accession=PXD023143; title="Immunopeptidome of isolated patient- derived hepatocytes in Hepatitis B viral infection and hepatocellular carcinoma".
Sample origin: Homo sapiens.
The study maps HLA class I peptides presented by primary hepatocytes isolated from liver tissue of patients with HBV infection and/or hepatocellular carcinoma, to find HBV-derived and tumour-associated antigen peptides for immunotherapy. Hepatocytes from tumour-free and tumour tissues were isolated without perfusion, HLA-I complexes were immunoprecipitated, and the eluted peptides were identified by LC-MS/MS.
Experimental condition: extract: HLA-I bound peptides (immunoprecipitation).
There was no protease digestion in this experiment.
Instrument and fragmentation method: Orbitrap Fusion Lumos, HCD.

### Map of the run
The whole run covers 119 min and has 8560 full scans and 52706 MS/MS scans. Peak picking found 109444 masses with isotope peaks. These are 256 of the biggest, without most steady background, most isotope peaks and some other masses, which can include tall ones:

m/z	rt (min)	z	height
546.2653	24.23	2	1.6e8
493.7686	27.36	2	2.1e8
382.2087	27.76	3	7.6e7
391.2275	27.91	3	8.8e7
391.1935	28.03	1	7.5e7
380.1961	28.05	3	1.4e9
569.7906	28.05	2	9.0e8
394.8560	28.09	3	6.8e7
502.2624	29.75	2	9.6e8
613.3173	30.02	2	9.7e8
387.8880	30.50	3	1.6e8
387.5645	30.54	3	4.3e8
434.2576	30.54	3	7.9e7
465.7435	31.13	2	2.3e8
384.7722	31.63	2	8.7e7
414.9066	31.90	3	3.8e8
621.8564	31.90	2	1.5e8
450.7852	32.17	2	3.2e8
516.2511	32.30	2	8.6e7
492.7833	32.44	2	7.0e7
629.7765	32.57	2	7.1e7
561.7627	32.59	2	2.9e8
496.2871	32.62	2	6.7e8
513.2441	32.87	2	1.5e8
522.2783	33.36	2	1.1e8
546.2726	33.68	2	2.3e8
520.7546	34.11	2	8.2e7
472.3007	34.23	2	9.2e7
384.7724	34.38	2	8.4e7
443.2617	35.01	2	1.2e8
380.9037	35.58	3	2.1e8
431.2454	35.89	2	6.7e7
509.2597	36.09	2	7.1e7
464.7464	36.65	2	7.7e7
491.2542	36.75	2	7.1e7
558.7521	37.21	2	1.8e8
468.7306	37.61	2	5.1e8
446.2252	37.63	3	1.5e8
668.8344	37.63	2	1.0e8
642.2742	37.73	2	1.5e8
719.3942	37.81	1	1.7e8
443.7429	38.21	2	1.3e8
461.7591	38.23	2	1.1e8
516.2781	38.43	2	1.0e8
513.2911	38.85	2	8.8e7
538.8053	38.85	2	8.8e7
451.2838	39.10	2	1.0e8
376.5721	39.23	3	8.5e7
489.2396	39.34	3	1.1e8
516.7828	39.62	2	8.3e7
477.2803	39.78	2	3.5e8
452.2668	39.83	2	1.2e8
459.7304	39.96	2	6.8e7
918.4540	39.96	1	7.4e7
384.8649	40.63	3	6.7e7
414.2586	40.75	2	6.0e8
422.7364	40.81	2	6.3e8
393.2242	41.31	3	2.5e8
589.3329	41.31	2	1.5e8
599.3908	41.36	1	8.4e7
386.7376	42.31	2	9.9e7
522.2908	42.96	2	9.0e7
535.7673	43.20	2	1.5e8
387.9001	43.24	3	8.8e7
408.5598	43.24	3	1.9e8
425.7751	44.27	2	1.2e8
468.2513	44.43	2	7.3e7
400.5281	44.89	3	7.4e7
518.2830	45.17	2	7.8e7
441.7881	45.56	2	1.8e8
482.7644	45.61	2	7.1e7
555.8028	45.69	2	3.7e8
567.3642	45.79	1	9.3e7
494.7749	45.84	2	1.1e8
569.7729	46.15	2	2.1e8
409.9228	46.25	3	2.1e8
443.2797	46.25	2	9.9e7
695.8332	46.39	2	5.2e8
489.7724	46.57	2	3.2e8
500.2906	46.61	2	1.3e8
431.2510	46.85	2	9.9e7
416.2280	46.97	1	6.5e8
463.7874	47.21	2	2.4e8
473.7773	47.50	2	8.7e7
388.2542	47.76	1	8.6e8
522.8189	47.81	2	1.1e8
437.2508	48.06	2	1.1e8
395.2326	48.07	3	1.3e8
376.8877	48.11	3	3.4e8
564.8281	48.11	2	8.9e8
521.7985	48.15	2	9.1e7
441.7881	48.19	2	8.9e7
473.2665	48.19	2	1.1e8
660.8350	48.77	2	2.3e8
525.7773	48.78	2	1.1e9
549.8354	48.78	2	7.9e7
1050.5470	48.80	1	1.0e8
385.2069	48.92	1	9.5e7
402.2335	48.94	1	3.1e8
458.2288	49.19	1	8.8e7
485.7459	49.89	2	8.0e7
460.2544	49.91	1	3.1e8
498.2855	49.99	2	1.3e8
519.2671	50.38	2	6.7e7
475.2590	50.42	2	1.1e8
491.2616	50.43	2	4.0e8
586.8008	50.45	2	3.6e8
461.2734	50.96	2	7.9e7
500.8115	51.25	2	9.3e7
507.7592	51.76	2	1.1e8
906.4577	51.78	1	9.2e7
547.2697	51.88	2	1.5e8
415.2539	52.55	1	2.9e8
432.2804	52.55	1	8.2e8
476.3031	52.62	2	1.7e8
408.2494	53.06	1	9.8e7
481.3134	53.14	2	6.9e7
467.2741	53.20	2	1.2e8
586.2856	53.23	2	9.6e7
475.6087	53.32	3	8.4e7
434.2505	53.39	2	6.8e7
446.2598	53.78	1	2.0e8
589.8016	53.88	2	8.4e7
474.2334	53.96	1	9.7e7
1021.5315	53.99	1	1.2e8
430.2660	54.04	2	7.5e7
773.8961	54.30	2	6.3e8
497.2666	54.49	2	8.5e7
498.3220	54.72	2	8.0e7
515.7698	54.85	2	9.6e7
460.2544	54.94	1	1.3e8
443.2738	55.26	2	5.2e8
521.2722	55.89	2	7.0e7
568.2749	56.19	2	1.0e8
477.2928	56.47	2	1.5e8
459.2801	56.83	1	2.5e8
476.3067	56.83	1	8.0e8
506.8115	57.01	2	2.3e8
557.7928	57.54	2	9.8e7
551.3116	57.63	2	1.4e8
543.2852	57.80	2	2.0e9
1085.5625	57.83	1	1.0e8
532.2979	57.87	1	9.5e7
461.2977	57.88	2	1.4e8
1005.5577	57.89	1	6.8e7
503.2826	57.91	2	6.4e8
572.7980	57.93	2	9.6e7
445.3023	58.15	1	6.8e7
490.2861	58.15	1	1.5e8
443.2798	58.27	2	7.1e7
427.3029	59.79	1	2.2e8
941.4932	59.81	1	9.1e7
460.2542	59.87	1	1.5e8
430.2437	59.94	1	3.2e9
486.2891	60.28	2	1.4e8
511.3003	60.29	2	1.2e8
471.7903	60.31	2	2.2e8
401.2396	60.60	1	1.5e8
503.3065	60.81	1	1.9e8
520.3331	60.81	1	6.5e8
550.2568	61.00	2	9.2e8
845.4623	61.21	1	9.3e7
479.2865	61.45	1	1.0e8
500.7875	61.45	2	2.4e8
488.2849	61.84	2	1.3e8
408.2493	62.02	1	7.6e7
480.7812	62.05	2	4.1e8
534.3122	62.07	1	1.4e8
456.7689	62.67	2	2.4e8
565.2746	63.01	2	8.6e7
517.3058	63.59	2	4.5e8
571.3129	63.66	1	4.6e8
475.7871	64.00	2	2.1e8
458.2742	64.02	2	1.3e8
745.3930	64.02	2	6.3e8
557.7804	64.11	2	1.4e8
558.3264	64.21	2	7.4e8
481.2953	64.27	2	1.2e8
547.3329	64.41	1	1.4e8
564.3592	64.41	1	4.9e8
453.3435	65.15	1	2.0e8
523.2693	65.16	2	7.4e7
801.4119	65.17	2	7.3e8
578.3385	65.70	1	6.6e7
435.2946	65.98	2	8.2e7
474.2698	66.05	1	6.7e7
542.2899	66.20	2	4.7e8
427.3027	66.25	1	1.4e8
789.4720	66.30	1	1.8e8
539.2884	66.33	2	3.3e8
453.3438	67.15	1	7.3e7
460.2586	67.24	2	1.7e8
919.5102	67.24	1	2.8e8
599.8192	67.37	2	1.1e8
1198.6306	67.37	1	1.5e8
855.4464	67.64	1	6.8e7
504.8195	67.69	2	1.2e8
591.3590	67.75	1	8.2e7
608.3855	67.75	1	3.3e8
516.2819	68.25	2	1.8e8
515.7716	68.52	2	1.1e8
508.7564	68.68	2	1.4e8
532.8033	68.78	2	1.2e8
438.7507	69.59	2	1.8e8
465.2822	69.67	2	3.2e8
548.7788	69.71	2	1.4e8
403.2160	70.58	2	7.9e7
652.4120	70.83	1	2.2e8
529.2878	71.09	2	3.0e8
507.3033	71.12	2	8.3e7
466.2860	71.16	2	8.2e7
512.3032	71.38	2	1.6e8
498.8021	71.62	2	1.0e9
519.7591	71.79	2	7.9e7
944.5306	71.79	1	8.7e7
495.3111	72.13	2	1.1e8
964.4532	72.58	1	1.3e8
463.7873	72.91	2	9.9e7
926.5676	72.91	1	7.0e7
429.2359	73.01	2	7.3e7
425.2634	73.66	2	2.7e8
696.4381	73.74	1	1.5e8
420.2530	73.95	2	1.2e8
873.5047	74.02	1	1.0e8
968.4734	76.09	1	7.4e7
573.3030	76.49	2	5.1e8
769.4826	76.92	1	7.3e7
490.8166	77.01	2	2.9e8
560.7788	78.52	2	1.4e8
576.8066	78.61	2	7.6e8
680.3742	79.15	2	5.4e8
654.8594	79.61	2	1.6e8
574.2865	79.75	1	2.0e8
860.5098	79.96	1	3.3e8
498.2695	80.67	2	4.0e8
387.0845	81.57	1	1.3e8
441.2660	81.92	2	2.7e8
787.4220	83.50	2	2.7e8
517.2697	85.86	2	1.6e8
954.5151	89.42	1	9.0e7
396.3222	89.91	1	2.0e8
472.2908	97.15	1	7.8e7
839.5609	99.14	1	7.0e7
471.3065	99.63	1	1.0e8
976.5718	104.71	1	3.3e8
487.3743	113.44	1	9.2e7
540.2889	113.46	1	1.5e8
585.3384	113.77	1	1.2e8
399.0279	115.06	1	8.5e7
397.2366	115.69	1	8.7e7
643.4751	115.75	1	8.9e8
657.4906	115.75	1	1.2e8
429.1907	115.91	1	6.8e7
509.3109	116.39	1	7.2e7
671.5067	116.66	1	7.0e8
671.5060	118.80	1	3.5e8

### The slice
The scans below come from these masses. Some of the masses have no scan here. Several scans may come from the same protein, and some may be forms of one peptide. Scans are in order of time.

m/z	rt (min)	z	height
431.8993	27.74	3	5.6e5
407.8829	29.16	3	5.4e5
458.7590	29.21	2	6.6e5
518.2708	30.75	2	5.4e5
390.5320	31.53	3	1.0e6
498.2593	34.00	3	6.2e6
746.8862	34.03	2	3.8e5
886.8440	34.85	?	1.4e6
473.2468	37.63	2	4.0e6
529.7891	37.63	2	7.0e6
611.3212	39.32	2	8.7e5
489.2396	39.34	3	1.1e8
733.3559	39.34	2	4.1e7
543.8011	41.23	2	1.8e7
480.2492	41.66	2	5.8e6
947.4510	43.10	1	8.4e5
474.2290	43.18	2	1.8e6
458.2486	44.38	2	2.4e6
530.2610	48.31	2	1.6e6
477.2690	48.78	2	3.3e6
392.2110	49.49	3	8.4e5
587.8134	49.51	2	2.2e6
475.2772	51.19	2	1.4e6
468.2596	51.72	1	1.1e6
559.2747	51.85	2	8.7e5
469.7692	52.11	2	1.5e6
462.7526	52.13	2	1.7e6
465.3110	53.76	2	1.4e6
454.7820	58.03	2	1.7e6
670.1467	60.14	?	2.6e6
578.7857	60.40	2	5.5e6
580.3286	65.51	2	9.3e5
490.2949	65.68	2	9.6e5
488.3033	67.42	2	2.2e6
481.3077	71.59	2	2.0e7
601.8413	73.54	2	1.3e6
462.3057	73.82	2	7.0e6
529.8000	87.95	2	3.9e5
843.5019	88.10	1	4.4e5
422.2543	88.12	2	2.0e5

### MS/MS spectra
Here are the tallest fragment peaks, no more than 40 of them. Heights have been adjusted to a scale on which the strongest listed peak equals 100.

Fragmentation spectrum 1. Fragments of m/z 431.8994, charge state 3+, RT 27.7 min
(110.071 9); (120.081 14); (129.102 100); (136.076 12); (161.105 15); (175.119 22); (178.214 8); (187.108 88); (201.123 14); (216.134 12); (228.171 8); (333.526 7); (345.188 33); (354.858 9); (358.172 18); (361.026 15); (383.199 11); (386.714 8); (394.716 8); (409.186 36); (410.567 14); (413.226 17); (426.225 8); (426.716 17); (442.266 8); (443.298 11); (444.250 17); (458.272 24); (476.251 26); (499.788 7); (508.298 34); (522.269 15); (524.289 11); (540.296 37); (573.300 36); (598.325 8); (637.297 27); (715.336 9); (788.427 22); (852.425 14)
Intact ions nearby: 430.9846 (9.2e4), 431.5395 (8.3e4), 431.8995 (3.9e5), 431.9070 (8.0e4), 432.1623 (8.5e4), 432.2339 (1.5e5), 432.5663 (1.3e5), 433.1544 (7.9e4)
Peak identities: 175.119 y1; 409.186 y3; 522.269 y4; 637.297 y5; 383.199 y6^2; 852.425 y7; 426.716 y7^2; 476.251 y8^2; 540.296 y9^2; 442.266 b4; 386.714 b7^2; 345.188 y3-CH4SO; 458.272 y4-CH4SO; 573.300 y5-CH4SO; 788.427 y7-CH4SO; 394.716 y7-CH4SO^2; 444.250 y8-CH4SO^2; 508.298 y9-CH4SO^2; 187.108 a2; 410.567 precursor-CH4SO^3; 426.225 precursor-NH3^3; 443.298 int. KVSK
ID: DVKVSKDISM(+15.99)R
Confidence: very high, 99%
Competing matches: nothing close

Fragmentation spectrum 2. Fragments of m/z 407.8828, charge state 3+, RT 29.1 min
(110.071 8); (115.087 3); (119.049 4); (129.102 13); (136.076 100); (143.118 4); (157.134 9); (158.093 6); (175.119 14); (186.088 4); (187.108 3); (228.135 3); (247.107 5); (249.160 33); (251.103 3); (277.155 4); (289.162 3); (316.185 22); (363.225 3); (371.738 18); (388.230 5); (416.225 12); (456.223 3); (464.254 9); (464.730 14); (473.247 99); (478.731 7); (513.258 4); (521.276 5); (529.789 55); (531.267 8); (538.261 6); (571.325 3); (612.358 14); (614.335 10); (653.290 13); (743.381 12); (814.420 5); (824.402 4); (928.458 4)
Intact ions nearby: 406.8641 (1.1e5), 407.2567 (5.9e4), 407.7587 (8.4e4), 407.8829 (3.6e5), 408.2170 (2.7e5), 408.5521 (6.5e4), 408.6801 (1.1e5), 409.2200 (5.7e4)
Peak identities: 175.119 y1; 289.162 y2; 388.230 y3; 316.185 y5^2; 416.225 y7^2; 473.247 y8^2; 529.789 y9^2; 277.155 b2; 158.093 y1-NH3; 614.335 y5-NH3; 743.381 y6-NH3; 814.420 y7-NH3; 928.458 y8-NH3; 464.730 y8-NH3^2; 521.276 y9-NH3^2; 249.160 a2; 186.088 int. NA; 228.135 int. LN; 136.076 immonium Y
ID: YLNAESRVNR
Confidence: very high, 99%
Competing matches: nothing close

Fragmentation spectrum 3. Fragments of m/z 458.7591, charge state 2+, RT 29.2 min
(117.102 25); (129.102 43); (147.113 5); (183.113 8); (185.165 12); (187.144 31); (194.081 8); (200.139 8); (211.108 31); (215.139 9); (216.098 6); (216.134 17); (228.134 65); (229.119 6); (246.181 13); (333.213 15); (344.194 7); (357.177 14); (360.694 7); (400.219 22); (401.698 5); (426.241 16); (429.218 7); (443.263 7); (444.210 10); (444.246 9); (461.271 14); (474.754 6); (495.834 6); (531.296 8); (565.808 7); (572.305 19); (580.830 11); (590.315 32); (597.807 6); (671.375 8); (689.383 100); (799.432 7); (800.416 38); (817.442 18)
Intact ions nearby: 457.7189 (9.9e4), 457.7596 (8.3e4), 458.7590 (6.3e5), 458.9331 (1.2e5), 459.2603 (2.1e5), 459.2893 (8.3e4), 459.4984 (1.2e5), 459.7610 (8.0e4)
Peak identities: 246.181 y2; 333.213 y3; 461.271 y4; 590.315 y5; 689.383 y6; 817.442 y7; 228.134 b2; 799.432 b7; 400.219 b7^2; 443.263 y4-H2O; 444.246 y4-NH3; 572.305 y5-H2O; 671.375 y6-H2O; 800.416 y7-NH3; 211.108 b2-NH3; 200.139 a2; 216.098 int. QS; 216.134 int. SK; 229.119 int. VE; 344.194 int. QSK; 357.177 int. QVE; 444.210 int. VEQS
ID: VQVEQSKV
Confidence: very high, 99%
Competing matches: nothing close

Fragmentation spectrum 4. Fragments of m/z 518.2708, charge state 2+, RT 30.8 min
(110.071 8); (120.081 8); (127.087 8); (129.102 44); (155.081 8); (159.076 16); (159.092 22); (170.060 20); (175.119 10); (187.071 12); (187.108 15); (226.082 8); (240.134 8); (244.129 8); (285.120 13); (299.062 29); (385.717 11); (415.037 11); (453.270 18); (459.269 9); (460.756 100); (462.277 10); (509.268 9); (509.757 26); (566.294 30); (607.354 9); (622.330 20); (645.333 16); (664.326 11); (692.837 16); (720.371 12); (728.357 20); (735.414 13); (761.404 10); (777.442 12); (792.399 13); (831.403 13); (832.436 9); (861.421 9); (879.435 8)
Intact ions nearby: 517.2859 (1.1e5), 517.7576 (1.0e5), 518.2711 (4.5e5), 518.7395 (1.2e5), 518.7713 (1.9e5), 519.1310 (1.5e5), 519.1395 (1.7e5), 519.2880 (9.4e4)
Peak identities: 175.119 y1; 459.269 y4; 622.330 y5; 460.756 y8^2; 187.071 b2; 861.421 b8; 761.404 y6-NH3; 832.436 y7-NH3; 159.076 a2; 509.268 precursor-H2O^2; 509.757 precursor-NH3^2
ID: DAARYINGR
Confidence: very high, 99%
Competing matches: nothing close

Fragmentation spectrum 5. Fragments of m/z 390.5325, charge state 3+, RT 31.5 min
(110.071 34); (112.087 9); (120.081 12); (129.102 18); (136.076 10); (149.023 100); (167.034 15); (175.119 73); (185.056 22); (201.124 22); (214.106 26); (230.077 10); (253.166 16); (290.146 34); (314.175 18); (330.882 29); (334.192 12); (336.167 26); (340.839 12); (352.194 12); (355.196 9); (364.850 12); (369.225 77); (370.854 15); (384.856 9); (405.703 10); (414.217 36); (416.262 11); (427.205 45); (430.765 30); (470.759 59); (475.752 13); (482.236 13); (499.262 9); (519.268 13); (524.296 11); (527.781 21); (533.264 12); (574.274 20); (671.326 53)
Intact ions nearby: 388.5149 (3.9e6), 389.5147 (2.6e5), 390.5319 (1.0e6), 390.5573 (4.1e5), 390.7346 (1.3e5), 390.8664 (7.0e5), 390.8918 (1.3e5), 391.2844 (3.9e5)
Peak identities: 175.119 y1; 290.146 y2; 427.205 y3; 214.106 y3^2; 574.274 y4; 671.326 y5; 336.167 y5^2; 414.217 y6^2; 470.759 y7^2; 314.175 y7^3; 527.781 y8^2; 230.077 b2; 499.262 b4; 405.703 y6-NH3^2; 519.268 y8-NH3^2; 482.236 b4-NH3; 384.856 precursor-NH3^3; 110.071 immonium H; 112.087 immonium R-NH3; 120.081 immonium F
ID: DNLRPFHDR
Confidence: very high, 99%
Competing matches: nothing close

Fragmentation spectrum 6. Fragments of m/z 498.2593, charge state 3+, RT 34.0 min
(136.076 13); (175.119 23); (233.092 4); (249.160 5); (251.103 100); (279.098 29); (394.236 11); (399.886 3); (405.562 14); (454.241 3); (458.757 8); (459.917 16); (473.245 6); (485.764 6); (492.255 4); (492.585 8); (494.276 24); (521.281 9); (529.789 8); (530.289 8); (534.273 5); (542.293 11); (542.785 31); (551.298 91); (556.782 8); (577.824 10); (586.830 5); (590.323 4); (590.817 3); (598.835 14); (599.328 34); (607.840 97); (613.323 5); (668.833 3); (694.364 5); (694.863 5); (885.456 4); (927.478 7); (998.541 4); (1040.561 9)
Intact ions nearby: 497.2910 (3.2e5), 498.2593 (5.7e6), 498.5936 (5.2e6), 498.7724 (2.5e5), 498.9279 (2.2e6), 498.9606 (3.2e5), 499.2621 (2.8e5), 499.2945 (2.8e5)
Peak identities: 175.119 y1; 394.236 y6^2; 458.757 y7^2; 494.276 y8^2; 551.298 y9^2; 607.840 y10^2; 405.562 y10^3; 459.917 y11^3; 279.098 b2; 485.764 y8-NH3^2; 542.293 y9-H2O^2; 542.785 y9-NH3^2; 598.835 y10-H2O^2; 599.328 y10-NH3^2; 251.103 a2; 492.255 precursor-H2O^3; 492.585 precursor-NH3^3; 136.076 immonium Y
ID: DYLNAESRVNRR
Confidence: very high, 99%
Competing matches: nothing close

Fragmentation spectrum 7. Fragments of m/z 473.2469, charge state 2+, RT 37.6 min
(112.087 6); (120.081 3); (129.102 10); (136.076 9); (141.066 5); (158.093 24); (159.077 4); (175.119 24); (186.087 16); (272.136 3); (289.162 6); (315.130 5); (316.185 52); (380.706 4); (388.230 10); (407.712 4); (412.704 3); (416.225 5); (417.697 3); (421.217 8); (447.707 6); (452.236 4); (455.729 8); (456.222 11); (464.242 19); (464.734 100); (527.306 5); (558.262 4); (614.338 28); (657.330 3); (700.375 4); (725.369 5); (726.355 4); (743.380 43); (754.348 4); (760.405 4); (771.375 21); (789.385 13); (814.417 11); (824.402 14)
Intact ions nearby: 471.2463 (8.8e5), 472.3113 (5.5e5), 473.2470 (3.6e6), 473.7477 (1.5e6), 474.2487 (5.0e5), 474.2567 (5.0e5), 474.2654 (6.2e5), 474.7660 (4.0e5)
Relative to scan 2, this peptide measures about 276.15 Da lighter. Recurring here: that scan's y1, y2, y3, y5^2 and y7^2.
Peak identities: 175.119 y1; 289.162 y2; 388.230 y3; 316.185 y5^2; 760.405 y6; 380.706 y6^2; 416.225 y7^2; 186.087 b2; 315.130 b3; 558.262 b5; 657.330 b6; 771.375 b7; 272.136 y2-NH3; 527.306 y4-NH3; 614.338 y5-NH3; 743.380 y6-NH3; 814.417 y7-NH3; 407.712 y7-NH3^2; 754.348 b7-NH3; 158.093 a2; 464.242 precursor-H2O^2; 464.734 precursor-NH3^2; 112.087 immonium R-NH3
ID: NAESRVNR
Confidence: very high, 99%
Competing matches: nothing close

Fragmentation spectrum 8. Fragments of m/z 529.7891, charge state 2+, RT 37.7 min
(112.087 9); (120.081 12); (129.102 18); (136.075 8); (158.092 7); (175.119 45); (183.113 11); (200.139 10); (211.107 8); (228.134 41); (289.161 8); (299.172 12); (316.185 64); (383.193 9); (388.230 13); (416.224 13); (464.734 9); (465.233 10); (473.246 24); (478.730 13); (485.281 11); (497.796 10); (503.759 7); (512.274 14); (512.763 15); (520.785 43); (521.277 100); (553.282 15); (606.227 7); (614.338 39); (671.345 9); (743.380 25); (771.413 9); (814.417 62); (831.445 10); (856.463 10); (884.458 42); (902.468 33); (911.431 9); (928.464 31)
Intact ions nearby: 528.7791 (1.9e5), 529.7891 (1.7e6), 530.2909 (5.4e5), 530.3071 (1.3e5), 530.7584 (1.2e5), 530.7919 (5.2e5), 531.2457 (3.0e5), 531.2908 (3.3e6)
Compared with scan 7, this peptide measures about 113.08 Da heavier. Shared peaks include scan 7's y1, y2, y3, y5^2 and y7^2. Shifted by that mass: that scan's b2 to 299.172 (b3 here), b5 to 671.345 (b6 here), b7 to 884.458 (b8 here).
Peak identities: 175.119 y1; 289.161 y2; 388.230 y3; 316.185 y5^2; 831.445 y7; 416.224 y7^2; 473.246 y8^2; 228.134 b2; 299.172 b3; 671.345 b6; 884.458 b8; 158.092 y1-NH3; 614.338 y5-NH3; 743.380 y6-NH3; 814.417 y7-NH3; 928.464 y8-NH3; 464.734 y8-NH3^2; 211.107 b2-NH3; 200.139 a2; 856.463 a8; 520.785 precursor-H2O^2; 521.277 precursor-NH3^2; 112.087 immonium R-NH3; 465.233 y8-NH3^2+i
ID: LNAESRVNR
Confidence: very high, 99%
Competing matches: nothing close

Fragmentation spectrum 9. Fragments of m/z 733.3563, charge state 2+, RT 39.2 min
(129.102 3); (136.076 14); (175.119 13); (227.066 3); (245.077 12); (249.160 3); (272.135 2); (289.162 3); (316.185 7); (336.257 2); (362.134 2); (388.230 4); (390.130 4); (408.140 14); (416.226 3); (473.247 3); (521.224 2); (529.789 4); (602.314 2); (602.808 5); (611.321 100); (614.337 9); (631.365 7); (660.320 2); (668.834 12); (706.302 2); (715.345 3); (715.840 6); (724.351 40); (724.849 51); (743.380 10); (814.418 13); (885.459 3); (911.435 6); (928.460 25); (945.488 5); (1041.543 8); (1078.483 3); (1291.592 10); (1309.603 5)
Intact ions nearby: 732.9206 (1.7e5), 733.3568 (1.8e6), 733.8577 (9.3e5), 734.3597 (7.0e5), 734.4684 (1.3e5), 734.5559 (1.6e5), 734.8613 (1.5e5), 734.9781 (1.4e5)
Compared with scan 2, this peptide measures about 244.07 Da heavier. Shared peaks include that scan's y1, y2, y3, y7^2, y8^2 and y9^2. Shifted by that mass: that scan's b2 to 521.224 (b4 here).
Peak identities: 175.119 y1; 289.162 y2; 388.230 y3; 631.365 y5; 416.226 y7^2; 945.488 y8; 473.247 y8^2; 529.789 y9^2; 611.321 y10^2; 668.834 y11^2; 245.077 b2; 408.140 b3; 521.224 b4; 706.302 b6; 1078.483 b9; 1291.592 b11; 272.135 y2-NH3; 614.337 y5-NH3; 743.380 y6-NH3; 814.418 y7-NH3; 928.460 y8-NH3; 1041.543 y9-NH3; 602.314 y10-H2O^2; 602.808 y10-NH3^2; 660.320 y11-NH3^2; 227.066 b2-H2O; 390.130 b3-H2O; 724.351 precursor-H2O^2; 724.849 precursor-NH3^2; 136.076 immonium Y
ID: EDYLNAESRVNR
Confidence: very high, 99%
Competing matches: nothing close

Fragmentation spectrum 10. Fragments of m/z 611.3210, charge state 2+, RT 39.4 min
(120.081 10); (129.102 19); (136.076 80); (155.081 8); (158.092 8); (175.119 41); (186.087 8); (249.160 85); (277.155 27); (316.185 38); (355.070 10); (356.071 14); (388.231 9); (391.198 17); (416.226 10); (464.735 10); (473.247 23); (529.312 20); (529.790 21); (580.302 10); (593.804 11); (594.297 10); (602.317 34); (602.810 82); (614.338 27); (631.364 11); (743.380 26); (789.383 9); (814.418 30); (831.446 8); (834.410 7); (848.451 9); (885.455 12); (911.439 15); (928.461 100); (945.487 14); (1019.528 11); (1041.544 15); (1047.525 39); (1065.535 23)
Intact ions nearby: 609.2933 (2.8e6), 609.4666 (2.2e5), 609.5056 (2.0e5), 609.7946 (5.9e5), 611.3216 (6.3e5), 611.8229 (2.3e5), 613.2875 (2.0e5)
The same neutral mass as scan 2, in a different charge state, but 10 min later. Shared peaks include scan 2's b2, y1, y3, y5^2, y7^2, y8^2 and y9^2.
Peak identities: 175.119 y1; 388.231 y3; 631.364 y5; 316.185 y5^2; 831.446 y7; 416.226 y7^2; 945.487 y8; 473.247 y8^2; 529.790 y9^2; 277.155 b2; 391.198 b3; 834.410 b7; 1047.525 b9; 158.092 y1-NH3; 614.338 y5-NH3; 743.380 y6-NH3; 814.418 y7-NH3; 928.461 y8-NH3; 464.735 y8-NH3^2; 1041.544 y9-NH3; 249.160 a2; 1019.528 a9; 602.317 precursor-H2O^2; 602.810 precursor-NH3^2; 186.087 int. NA; 136.076 immonium Y
ID: YLNAESRVNR
Confidence: very high, 99%
Competing matches: nothing close

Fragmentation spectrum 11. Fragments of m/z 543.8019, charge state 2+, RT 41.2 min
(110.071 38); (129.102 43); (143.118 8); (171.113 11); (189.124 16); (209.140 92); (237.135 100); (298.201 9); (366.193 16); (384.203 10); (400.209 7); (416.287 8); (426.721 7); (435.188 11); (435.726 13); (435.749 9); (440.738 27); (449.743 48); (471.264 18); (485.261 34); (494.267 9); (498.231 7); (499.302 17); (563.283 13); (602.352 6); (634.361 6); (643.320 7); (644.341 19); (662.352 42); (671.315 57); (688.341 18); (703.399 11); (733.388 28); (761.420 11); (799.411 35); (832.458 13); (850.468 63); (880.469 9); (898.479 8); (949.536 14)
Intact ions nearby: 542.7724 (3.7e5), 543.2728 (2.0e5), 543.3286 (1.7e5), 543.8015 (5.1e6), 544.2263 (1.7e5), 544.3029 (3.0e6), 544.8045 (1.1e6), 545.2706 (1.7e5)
Peak identities: 189.124 y2; 416.287 y4; 602.352 y6; 703.399 y7; 850.468 y8; 949.536 y9; 237.135 b2; 384.203 b3; 671.315 b6; 799.411 b7; 400.209 b7^2; 898.479 b8; 449.743 b8^2; 485.261 b9^2; 171.113 y2-H2O; 832.458 y8-H2O; 366.193 b3-H2O; 880.469 b8-H2O; 440.738 b8-H2O^2; 209.140 a2; 643.320 a6; 435.188 int. FTGE; 110.071 immonium H
ID: HVFTGEKVAV
Confidence: very high, 99%
Competing matches: nothing close

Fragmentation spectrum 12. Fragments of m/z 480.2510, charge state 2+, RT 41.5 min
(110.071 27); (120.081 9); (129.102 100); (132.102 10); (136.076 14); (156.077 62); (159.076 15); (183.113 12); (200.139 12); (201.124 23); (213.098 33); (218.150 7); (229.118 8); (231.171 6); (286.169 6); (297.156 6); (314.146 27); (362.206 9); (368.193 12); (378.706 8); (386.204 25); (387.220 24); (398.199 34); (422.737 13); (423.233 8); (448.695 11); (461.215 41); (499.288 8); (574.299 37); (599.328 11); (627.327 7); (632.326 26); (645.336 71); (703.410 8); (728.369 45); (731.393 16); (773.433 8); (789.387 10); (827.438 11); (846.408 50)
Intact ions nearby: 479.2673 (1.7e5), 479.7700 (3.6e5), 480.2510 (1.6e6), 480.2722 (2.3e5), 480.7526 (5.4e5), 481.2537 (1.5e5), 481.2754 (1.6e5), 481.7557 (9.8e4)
Peak identities: 156.077 y1; 213.098 y2; 314.146 y3; 461.215 y4; 574.299 y5; 645.336 y6; 773.433 y7; 387.220 y7^2; 422.737 y8^2; 386.204 b4; 499.288 b5; 627.327 y6-H2O; 378.706 y7-NH3^2; 827.438 y8-NH3; 297.156 b3-H2O; 368.193 b4-H2O; 159.076 a2; 200.139 int. AK; 362.206 int. IFT; 110.071 immonium H; 120.081 immonium F
ID: DAKAIFTGH
Confidence: very high, 99%
Competing matches: nothing close

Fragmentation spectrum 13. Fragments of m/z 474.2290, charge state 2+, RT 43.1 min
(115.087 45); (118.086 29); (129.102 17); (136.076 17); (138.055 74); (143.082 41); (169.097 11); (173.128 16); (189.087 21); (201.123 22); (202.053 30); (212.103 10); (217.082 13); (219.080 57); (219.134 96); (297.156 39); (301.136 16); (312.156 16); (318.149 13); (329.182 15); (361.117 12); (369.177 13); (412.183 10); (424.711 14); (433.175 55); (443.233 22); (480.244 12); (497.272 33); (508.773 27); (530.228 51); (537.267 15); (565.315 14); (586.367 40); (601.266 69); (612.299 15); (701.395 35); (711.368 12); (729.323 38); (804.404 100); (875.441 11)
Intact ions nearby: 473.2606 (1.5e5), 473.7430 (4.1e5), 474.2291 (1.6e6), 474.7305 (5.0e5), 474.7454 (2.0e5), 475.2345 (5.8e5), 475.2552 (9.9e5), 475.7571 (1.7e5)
Peak identities: 118.086 y1; 219.134 y2; 219.080 b2; 318.149 b3; 433.175 b4; 530.228 b5; 601.266 b6; 729.323 b7; 201.123 y2-H2O; 329.182 y3-H2O; 497.272 y5-H2O; 612.299 y6-H2O; 711.368 y7-H2O; 369.177 b4-CH4SO; 537.267 b6-CH4SO; 169.097 int. PA; 297.156 int. PAQ; 312.156 int. VDP; 412.183 int. DPAQ
ID: AM(+15.99)VDPAQTV
Confidence: very high, 99%
Competing matches: nothing close

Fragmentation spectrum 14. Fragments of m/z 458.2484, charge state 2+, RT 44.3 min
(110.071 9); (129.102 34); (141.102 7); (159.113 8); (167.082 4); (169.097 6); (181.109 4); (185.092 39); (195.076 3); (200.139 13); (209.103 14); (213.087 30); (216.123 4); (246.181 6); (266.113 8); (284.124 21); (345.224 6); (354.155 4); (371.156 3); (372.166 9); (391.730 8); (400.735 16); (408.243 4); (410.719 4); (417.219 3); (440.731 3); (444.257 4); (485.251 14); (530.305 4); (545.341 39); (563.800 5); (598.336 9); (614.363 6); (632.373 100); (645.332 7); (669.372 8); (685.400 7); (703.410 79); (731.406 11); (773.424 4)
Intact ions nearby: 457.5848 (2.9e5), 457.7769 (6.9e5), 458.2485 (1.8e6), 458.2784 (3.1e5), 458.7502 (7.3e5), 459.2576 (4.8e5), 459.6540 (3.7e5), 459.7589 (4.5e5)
Peak identities: 345.224 y3; 545.341 y5; 632.373 y6; 703.410 y7; 400.735 y8^2; 213.087 b2; 284.124 b3; 371.156 b4; 614.363 y6-H2O; 685.400 y7-H2O; 391.730 y8-H2O^2; 195.076 b2-H2O; 266.113 b3-H2O; 185.092 a2; 141.102 int. PA-CO; 169.097 int. PA; 444.257 int. SSLR
ID: DPASSLRVA
Confidence: very high, 99%
Competing matches: nothing close
Likely interfering peptide: HAYIIAKV/2 at m/z 457.78, with 209.103 b2; 246.181 y2; 372.166 b3; 485.251 b4; 598.336 b5; 669.372 b6

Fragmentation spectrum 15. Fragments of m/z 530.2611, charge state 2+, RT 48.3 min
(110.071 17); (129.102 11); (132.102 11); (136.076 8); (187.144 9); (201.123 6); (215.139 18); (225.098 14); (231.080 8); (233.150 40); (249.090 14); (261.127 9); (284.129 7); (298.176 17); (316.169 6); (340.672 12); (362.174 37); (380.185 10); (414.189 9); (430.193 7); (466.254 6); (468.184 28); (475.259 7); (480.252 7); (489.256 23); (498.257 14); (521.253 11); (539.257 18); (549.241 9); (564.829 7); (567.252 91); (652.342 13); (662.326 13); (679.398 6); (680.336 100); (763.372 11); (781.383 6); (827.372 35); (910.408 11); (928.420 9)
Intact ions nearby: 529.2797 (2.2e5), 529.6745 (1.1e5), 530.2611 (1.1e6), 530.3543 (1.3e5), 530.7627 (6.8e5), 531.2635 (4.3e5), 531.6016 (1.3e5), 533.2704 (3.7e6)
Peak identities: 132.102 y1; 233.150 y2; 380.185 y3; 225.098 b2; 468.184 b4; 567.252 b5; 284.129 b5^2; 680.336 b6; 340.672 b6^2; 827.372 b7; 414.189 b7^2; 928.420 b8; 215.139 y2-H2O; 362.174 y3-H2O; 475.259 y4-H2O; 549.241 b5-H2O; 662.326 b6-H2O; 763.372 b7-CH4SO; 910.408 b8-H2O; 539.257 a5; 652.342 a6; 521.253 precursor-H2O^2; 231.080 int. M(+15.99)T-H2O; 249.090 int. M(+15.99)T; 261.127 int. IM(+15.99); 430.193 int. SNEV; 110.071 immonium H
ID: HSNEVIM(+15.99)TI
Confidence: very high, 99%
Competing matches: nothing close

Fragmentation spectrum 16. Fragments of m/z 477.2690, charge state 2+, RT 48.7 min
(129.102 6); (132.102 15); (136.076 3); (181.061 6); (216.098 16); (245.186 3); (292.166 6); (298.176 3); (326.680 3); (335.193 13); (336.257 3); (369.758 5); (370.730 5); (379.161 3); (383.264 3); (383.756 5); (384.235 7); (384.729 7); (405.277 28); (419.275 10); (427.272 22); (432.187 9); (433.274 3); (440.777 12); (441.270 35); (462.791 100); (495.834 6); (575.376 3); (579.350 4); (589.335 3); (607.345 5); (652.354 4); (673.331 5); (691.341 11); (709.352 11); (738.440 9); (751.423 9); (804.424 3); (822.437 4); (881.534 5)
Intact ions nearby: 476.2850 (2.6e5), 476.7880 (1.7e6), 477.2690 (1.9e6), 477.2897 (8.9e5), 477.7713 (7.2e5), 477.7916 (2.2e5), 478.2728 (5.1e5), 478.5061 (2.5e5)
Peak identities: 132.102 y1; 245.186 y2; 575.376 y5; 738.440 y6; 216.098 b2; 379.161 b3; 709.352 b6; 822.437 b7; 691.341 b6-H2O; 804.424 b7-H2O; 136.076 immonium Y
ID: SQYKTTIL
Confidence: very high, 98%
Competing matches: nothing close

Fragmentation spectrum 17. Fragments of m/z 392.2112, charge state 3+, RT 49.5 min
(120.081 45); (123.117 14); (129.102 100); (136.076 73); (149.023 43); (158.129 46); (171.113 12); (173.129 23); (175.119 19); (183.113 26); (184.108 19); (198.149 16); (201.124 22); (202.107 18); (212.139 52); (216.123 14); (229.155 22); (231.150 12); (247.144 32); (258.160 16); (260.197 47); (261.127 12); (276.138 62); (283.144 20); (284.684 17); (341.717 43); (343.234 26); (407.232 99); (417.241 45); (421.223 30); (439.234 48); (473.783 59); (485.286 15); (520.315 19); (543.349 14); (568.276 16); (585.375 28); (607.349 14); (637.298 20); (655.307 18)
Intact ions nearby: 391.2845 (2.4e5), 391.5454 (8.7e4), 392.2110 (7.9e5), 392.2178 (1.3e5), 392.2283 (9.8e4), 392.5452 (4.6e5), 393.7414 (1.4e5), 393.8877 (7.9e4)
Peak identities: 260.197 y2; 407.232 y3; 520.315 y4; 607.349 y5; 439.234 b3; 568.276 b4; 655.307 b5; 343.234 y3-CH4SO; 543.349 y5-CH4SO; 258.160 b2-H2O; 421.223 b3-H2O; 637.298 b5-H2O; 120.081 immonium F; 136.076 immonium Y
ID: KFYESIM(+15.99)KI
Confidence: very high, 99%
Competing matches: nothing close

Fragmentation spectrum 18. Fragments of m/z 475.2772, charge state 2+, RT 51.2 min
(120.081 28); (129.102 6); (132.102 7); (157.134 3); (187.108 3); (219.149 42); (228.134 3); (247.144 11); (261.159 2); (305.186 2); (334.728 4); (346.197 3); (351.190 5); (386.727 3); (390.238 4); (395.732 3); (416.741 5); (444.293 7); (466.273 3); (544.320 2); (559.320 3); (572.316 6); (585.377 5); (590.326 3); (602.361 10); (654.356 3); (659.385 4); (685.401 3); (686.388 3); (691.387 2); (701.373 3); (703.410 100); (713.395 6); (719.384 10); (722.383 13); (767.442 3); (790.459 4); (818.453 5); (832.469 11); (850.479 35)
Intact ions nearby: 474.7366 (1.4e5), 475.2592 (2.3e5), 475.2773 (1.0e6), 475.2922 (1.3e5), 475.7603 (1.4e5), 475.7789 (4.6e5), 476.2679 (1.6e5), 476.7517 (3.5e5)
Peak identities: 132.102 y1; 602.361 y5; 703.410 y6; 850.479 y7; 247.144 b2; 719.384 b6; 818.453 b7; 685.401 y6-H2O; 686.388 y6-NH3; 832.469 y7-H2O; 416.741 y7-H2O^2; 701.373 b6-H2O; 351.190 b6-H2O^2; 219.149 a2; 691.387 a6; 790.459 a7; 466.273 precursor-H2O^2; 120.081 immonium F
ID: VFTNRTVL
Confidence: very high, 99%
Competing matches: nothing close

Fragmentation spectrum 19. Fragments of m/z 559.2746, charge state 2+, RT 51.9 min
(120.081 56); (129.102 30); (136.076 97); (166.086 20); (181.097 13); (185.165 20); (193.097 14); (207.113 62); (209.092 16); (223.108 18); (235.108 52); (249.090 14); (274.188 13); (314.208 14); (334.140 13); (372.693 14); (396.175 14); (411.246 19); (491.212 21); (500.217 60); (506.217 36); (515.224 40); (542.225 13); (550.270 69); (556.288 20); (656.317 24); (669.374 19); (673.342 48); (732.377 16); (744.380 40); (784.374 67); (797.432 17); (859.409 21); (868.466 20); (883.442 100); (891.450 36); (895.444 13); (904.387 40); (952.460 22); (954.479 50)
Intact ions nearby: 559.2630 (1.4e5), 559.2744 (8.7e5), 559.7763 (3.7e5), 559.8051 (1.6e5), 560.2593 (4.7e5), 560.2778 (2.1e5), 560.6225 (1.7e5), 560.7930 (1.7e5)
Peak identities: 166.086 y1; 223.108 y2; 500.217 y4; 656.317 y5; 784.374 y6; 883.442 y7; 954.479 y8; 235.108 b2; 732.377 b6; 895.444 b7; 952.460 b8; 207.113 a2; 550.270 precursor-H2O^2; 120.081 immonium F; 136.076 immonium Y
ID: YAVQRNYGF
Confidence: very high, 99%
Competing matches: nothing close

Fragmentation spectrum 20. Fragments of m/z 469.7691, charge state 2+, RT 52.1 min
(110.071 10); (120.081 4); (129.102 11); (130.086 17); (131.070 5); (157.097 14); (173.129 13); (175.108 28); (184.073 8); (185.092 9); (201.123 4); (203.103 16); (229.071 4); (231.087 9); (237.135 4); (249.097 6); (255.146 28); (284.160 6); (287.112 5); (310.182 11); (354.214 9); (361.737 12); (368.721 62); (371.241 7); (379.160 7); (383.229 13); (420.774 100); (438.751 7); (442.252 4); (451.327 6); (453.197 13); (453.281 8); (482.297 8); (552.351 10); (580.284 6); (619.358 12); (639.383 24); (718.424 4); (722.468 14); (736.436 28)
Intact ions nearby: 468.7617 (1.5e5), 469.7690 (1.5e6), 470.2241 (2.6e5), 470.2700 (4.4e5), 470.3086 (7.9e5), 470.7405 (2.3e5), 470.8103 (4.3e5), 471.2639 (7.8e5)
Peak identities: 255.146 y2; 354.214 y3; 453.281 y4; 552.351 y5; 639.383 y6; 736.436 y7; 368.721 y7^2; 203.103 b2; 237.135 y2-H2O; 718.424 y7-H2O; 185.092 b2-H2O; 175.108 a2; 284.160 int. PSV; 383.229 int. PSVV; 482.297 int. PSVVV; 619.358 int. PSVVVH; 110.071 immonium H
ID: TTPSVVVHV
Confidence: very high, 99%
Competing matches: nothing close

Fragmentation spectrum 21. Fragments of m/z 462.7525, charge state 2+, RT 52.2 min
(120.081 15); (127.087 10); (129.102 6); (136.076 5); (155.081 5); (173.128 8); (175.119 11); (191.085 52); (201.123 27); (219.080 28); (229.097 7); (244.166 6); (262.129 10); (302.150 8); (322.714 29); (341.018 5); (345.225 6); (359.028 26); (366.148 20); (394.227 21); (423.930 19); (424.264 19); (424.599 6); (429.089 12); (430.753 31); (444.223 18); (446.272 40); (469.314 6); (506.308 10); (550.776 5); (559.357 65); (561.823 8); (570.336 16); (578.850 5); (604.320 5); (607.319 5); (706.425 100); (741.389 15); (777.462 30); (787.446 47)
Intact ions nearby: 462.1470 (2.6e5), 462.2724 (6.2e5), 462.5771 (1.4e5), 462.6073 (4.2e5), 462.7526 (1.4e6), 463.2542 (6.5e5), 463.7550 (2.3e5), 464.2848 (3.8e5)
Peak identities: 345.225 y3; 446.272 y4; 559.357 y5; 706.425 y6; 777.462 y7; 219.080 b2; 366.148 b3; 155.081 b2-CH4SO; 302.150 b3-CH4SO; 191.085 a2; 430.753 precursor-CH4SO^2; 120.081 immonium F
ID: M(+15.99)AFLTRVA
Confidence: high, 95%
Competing matches: nothing close

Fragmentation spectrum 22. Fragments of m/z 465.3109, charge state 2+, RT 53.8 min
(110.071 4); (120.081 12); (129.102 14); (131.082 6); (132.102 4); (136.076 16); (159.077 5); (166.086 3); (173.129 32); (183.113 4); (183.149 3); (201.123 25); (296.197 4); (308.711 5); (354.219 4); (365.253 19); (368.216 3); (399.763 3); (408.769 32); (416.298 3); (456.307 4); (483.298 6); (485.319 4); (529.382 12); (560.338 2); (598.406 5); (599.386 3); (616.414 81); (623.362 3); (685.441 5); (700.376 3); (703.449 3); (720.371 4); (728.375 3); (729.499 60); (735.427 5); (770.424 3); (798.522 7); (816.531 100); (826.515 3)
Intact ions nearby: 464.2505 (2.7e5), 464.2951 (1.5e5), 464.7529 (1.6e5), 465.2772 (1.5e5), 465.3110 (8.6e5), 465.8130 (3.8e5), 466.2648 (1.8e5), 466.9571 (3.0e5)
Peak identities: 132.102 y1; 416.298 y3; 529.382 y4; 616.414 y5; 308.711 y5^2; 729.499 y6; 365.253 y6^2; 816.531 y7; 408.769 y7^2; 201.123 b2; 798.522 b7; 399.763 b7^2; 598.406 y5-H2O; 599.386 y5-NH3; 183.113 b2-H2O; 296.197 b3-H2O; 173.129 a2; 456.307 precursor-H2O^2; 485.319 int. SLRK
ID: ISISLRKI
Confidence: very high, 99%
Competing matches: nothing close

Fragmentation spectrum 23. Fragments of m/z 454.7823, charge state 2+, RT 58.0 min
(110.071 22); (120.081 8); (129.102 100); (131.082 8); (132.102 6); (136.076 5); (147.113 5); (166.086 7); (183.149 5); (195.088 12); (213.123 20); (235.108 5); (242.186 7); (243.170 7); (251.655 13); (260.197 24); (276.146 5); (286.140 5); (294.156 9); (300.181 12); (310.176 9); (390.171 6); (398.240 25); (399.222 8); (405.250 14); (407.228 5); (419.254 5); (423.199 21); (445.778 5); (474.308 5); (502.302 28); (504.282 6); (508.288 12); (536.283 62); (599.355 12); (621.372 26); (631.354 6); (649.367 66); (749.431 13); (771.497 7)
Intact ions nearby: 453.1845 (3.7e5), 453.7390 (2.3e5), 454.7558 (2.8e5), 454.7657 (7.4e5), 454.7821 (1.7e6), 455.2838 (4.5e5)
Peak identities: 132.102 y1; 260.197 y2; 771.497 y7; 195.088 b2; 294.156 b3; 423.199 b4; 536.283 b5; 649.367 b6; 242.186 y2-H2O; 243.170 y2-NH3; 276.146 b3-H2O; 631.354 b6-H2O; 508.288 a5; 621.372 a6; 445.778 precursor-H2O^2; 286.140 int. GVE; 399.222 int. GVEL; 110.071 immonium H
ID: HGVELLKI
Confidence: high, 95%
Competing matches: nothing close

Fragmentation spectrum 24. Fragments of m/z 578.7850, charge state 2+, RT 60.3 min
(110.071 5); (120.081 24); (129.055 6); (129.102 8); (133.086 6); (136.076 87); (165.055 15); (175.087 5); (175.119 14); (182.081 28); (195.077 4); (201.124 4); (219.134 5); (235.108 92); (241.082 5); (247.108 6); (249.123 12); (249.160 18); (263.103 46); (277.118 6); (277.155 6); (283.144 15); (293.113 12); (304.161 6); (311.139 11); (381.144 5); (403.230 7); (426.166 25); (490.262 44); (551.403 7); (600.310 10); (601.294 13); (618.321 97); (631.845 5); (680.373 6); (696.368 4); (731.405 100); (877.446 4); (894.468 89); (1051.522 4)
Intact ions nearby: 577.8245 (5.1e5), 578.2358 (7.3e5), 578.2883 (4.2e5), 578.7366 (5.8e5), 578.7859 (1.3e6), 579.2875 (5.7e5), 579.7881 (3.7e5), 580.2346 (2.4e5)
Peak identities: 175.119 y1; 304.161 y2; 403.230 y3; 490.262 y4; 618.321 y5; 731.405 y6; 894.468 y7; 263.103 b2; 426.166 b3; 600.310 y5-H2O; 601.294 y5-NH3; 877.446 y7-NH3; 235.108 a2; 249.160 int. YL-CO; 277.155 int. YL; 283.144 int. FY-CO; 311.139 int. FY; 120.081 immonium F; 136.076 immonium Y
ID: DFYLQSVER
Confidence: very high, 99%
Competing matches: nothing close

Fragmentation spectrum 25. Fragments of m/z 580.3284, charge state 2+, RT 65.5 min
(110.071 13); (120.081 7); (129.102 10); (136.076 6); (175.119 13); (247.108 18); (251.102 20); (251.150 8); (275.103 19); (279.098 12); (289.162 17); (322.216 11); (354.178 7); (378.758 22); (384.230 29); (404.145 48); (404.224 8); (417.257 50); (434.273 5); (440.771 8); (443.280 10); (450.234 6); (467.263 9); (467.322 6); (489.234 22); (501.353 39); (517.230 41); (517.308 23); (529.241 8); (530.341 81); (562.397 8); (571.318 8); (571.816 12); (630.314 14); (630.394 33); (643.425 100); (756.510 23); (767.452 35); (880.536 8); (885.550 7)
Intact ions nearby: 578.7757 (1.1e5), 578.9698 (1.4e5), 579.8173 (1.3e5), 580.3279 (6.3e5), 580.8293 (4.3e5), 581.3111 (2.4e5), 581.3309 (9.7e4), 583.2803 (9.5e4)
Peak identities: 175.119 y1; 289.162 y2; 417.257 y3; 530.341 y4; 643.425 y5; 322.216 y5^2; 756.510 y6; 378.758 y6^2; 885.550 y7; 443.280 y7^2; 275.103 b2; 404.145 b3; 517.230 b4; 630.314 b5; 434.273 y7-H2O^2; 247.108 a2; 489.234 a4; 571.318 precursor-H2O^2; 571.816 precursor-NH3^2; 136.076 immonium Y
ID: (-17.03)-QYEILLKNR
Confidence: very high, 99%
Competing matches: nothing close
Likely interfering peptide: DYLHLLTQR/2 at m/z 579.82, with 279.098 b2; 404.224 y3; 517.308 y4; 529.241 b4; 630.394 y5; 767.452 y6; 880.536 y7

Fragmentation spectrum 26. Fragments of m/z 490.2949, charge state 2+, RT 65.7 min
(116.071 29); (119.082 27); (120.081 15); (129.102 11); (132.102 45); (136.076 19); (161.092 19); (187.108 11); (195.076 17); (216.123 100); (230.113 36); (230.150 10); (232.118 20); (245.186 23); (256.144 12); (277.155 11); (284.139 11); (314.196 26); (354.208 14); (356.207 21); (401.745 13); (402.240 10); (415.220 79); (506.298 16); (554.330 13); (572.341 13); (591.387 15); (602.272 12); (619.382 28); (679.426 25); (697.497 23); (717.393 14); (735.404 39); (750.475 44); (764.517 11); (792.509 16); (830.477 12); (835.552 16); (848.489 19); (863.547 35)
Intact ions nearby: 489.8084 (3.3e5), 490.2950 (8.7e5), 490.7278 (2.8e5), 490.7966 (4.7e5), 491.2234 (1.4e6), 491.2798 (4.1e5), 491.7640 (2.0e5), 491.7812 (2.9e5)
Peak identities: 132.102 y1; 245.186 y2; 750.475 y6; 230.113 b2; 572.341 b5; 735.404 b6; 848.489 b7; 554.330 b5-H2O; 717.393 b6-H2O; 830.477 b7-H2O; 506.298 int. TKLY; 136.076 immonium Y
ID: TQTKLYLI
Confidence: very high, 98%
Competing matches: nothing close

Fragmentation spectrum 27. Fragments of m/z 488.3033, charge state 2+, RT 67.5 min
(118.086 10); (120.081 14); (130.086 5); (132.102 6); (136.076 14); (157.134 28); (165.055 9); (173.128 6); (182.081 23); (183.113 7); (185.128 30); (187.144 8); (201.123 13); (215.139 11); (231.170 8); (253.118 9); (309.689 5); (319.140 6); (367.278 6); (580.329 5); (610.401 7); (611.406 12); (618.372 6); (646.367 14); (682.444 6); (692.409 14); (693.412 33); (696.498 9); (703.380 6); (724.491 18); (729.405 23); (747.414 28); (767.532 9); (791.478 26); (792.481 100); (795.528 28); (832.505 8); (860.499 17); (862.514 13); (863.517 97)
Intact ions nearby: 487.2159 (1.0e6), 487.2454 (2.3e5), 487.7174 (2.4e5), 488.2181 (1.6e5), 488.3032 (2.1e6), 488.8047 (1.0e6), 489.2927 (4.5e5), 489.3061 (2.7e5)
Peak identities: 182.081 y1; 253.118 y2; 692.409 y6; 791.478 y7; 862.514 y8; 185.128 b2; 610.401 b6; 157.134 a2; 136.076 immonium Y
ID: IAVLRGLAY
Confidence: very high, 99%
Competing matches: nothing close

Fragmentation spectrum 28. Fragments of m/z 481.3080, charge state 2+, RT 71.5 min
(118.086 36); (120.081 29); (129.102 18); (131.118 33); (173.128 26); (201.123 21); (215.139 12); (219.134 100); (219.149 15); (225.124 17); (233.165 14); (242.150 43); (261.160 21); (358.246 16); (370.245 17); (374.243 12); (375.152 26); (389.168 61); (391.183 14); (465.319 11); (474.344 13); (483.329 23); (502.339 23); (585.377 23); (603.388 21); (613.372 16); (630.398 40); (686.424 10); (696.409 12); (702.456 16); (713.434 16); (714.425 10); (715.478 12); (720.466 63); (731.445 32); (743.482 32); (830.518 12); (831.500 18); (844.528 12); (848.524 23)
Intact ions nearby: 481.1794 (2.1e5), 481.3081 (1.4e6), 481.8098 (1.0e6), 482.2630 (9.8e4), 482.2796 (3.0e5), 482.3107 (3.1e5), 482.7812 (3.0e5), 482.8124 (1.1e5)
Peak identities: 118.086 y1; 219.134 y2; 720.466 y6; 848.524 y7; 242.150 b2; 370.245 b3; 483.329 b4; 630.398 b5; 743.482 b6; 844.528 b7; 201.123 y2-H2O; 702.456 y6-H2O; 830.518 y7-H2O; 831.500 y7-NH3; 225.124 b2-NH3; 465.319 b4-H2O; 233.165 b4-H2O^2; 613.372 b5-NH3; 215.139 int. LT; 261.160 int. IF; 374.243 int. IFL; 502.339 int. KIFL; 120.081 immonium F
ID: LQKIFLTV
Confidence: very high, 99%
Competing matches: nothing close

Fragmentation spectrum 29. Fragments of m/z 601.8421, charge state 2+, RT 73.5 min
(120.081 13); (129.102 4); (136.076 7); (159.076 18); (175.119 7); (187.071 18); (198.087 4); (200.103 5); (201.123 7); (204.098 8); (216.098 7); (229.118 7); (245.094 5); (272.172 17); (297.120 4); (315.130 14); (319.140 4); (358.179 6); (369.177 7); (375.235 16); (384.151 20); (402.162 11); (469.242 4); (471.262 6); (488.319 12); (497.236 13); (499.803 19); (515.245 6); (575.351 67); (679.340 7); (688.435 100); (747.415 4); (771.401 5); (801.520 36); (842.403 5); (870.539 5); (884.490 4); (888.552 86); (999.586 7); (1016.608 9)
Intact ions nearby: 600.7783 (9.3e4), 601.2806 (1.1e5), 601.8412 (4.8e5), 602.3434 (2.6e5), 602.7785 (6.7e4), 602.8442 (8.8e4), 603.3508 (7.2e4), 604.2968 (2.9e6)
Peak identities: 175.119 y1; 375.235 y3; 488.319 y4; 575.351 y5; 688.435 y6; 801.520 y7; 888.552 y8; 1016.608 y9; 187.071 b2; 315.130 b3; 402.162 b4; 515.245 b5; 870.539 y8-H2O; 999.586 y9-NH3; 499.803 y9-H2O^2; 297.120 b3-H2O; 384.151 b4-H2O; 497.236 b5-H2O; 159.076 a2; 198.087 int. QS-H2O; 200.103 int. AQ; 201.123 int. SL; 216.098 int. QS
ID: DAQSLISISLR
Confidence: very high, 99%
Competing matches: nothing close

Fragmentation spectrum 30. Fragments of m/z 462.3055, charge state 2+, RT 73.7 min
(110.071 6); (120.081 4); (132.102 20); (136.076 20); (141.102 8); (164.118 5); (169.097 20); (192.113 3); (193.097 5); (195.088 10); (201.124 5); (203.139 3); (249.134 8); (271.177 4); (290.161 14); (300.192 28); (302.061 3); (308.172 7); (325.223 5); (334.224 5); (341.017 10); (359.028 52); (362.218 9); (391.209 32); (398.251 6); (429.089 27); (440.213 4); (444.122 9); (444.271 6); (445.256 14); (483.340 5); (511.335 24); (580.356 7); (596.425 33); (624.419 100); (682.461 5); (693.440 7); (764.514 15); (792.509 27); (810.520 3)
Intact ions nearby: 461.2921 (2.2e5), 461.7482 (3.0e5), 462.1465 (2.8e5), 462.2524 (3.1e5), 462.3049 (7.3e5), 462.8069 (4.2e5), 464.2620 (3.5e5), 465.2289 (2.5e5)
Peak identities: 132.102 y1; 203.139 y2; 300.192 y3; 810.520 y7; 398.251 b3; 511.335 b4; 624.419 b5; 792.509 b7; 483.340 a4; 596.425 a5; 764.514 a7
ID: LRQLLPAL
Confidence: moderate, 65%
Competing matches: RQILLPAL (very low, 15%); RQLILPAL (very low, 5%)

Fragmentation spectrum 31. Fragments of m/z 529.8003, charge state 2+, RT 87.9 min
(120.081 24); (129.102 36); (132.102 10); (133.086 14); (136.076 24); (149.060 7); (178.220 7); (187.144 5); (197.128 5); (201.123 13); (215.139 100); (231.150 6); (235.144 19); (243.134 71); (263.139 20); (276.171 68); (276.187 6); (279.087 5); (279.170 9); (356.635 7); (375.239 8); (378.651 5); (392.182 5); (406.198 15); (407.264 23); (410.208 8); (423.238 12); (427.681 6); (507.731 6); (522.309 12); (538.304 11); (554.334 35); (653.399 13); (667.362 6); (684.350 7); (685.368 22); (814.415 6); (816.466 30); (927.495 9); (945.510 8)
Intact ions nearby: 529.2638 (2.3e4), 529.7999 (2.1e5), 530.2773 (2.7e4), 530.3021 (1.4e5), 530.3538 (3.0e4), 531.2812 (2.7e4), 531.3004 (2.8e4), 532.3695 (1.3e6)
Peak identities: 132.102 y1; 279.170 y2; 407.264 y3; 554.334 y4; 653.399 y5; 816.466 y6; 945.510 y7; 243.134 b2; 406.198 b3; 927.495 b7; 215.139 a2; 235.144 int. YV-CO; 263.139 int. YV; 276.171 int. FK; 375.239 int. VFK; 392.182 int. EYV; 410.208 int. YVF; 423.238 int. FKF; 522.309 int. VFKF; 538.304 int. YVFK; 120.081 immonium F; 136.076 immonium Y
ID: LEYVFKFI
Confidence: very high, 99%
Competing matches: nothing close

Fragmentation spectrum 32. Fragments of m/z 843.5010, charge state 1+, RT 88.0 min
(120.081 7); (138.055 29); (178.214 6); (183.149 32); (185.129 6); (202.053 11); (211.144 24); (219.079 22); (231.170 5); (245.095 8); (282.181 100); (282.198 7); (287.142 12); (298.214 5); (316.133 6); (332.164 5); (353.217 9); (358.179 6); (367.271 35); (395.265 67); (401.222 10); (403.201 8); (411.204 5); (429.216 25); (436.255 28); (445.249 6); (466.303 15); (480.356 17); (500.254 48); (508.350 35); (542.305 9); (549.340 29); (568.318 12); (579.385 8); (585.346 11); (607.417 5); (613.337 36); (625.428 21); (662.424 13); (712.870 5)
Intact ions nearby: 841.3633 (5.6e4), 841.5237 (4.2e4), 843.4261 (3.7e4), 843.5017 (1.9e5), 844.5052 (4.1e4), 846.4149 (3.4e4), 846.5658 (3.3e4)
Peak identities: 231.170 y2; 625.428 y6; 219.079 b2; 316.133 b3; 429.216 b4; 500.254 b5; 613.337 b6; 411.204 b4-H2O; 436.255 b5-CH4SO; 549.340 b6-CH4SO; 662.424 b7-CH4SO; 401.222 a4; 585.346 a6; 282.181 int. PLA; 298.214 int. LAL; 358.179 int. M(+15.99)PL; 395.265 int. PLAL; 508.350 int. PLALL
ID: AM(+15.99)PLALLV
Confidence: very high, 99%
Competing matches: nothing close

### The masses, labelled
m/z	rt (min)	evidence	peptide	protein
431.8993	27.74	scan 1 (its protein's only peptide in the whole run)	DVKVSKDISM(+15.99)R	MTCL2 (rests on one peptide)
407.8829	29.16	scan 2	YLNAESRVNR	SEPTIN7
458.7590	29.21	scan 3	VQVEQSKV	SEPTIN7
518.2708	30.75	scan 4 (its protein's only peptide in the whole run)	DAARYINGR	RIOX1 (rests on one peptide)
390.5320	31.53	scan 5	DNLRPFHDR	DOCK2
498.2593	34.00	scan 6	DYLNAESRVNRR	SEPTIN7
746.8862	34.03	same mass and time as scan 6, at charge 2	DYLNAESRVNRR	SEPTIN7
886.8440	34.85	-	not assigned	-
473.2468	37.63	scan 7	NAESRVNR	SEPTIN7
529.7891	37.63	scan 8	LNAESRVNR	SEPTIN7
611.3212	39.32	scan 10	YLNAESRVNR	SEPTIN7
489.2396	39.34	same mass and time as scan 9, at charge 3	EDYLNAESRVNR	SEPTIN7
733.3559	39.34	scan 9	EDYLNAESRVNR	SEPTIN7
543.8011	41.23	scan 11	HVFTGEKVAV	SNRK
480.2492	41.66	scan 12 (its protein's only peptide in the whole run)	DAKAIFTGH	RBBP7 (rests on one peptide)
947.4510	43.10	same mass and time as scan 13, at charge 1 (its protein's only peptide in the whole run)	AM(+15.99)VDPAQTV	CPT1A (rests on one peptide)
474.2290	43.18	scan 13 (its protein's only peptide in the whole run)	AM(+15.99)VDPAQTV	CPT1A (rests on one peptide)
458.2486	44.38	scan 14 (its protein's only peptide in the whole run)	DPASSLRVA	REPS1 (rests on one peptide)
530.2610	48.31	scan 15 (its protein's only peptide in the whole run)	HSNEVIM(+15.99)TI	EIF2B2 (rests on one peptide)
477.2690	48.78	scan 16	SQYKTTIL	DOCK2
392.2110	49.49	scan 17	KFYESIM(+15.99)KI	DOCK2
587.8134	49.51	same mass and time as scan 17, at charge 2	KFYESIM(+15.99)KI	DOCK2
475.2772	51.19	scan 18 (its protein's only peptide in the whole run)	VFTNRTVL	EEF2KMT (rests on one peptide)
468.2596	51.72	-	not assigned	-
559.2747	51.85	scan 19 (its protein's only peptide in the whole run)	YAVQRNYGF	TRIOBP (rests on one peptide)
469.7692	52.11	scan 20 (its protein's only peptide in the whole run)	TTPSVVVHV	RCAN1 (rests on one peptide)
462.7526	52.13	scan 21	M(+15.99)AFLTRVA	NUP205
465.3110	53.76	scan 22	ISISLRKI	IER5L
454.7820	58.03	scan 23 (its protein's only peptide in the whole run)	HGVELLKI	TRPM7 (rests on one peptide)
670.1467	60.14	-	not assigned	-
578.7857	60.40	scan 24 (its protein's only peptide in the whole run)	DFYLQSVER	ABT1 (rests on one peptide)
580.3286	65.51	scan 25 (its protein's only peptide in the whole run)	(-17.03)-QYEILLKNR	MYLK (rests on one peptide)
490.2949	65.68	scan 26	TQTKLYLI	SNRK
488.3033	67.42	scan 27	IAVLRGLAY	MAP2K2
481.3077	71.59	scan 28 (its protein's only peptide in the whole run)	LQKIFLTV	DTX3L (rests on one peptide)
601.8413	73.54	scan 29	DAQSLISISLR	IER5L
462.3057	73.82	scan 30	LRQLLPAL (uncertain)	-
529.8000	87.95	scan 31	LEYVFKFI	DOCK2
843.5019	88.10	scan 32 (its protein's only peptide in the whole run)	AM(+15.99)PLALLV	PIGT (rests on one peptide)
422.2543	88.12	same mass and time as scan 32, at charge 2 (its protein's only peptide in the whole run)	AM(+15.99)PLALLV	PIGT (rests on one peptide)

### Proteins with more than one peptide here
- Scans 2, 3, 6, 7, 8, 9 and 10: 6 peptides of Septin-7 (SEPTIN7, Q16181). These scans cover residues 91-98 and 139-151 of its 437 residues.
- Scans 5, 16, 17 and 31: 4 peptides of Dedicator of cytokinesis protein 2 (DOCK2, Q92608). These scans cover residues 740-747, 783-790, 1327-1335 and 1593-1601 of its 1830 residues.
- Scans 11 and 26: 2 peptides of SNF-related serine/threonine-protein kinase (SNRK, Q9NRH2). These scans cover residues 35-44 and 84-91 of its 765 residues.
- Scans 22 and 29: 2 peptides of Immediate early response gene 5-like protein (IER5L, Q5T953). These scans cover residues 6-18 of its 404 residues.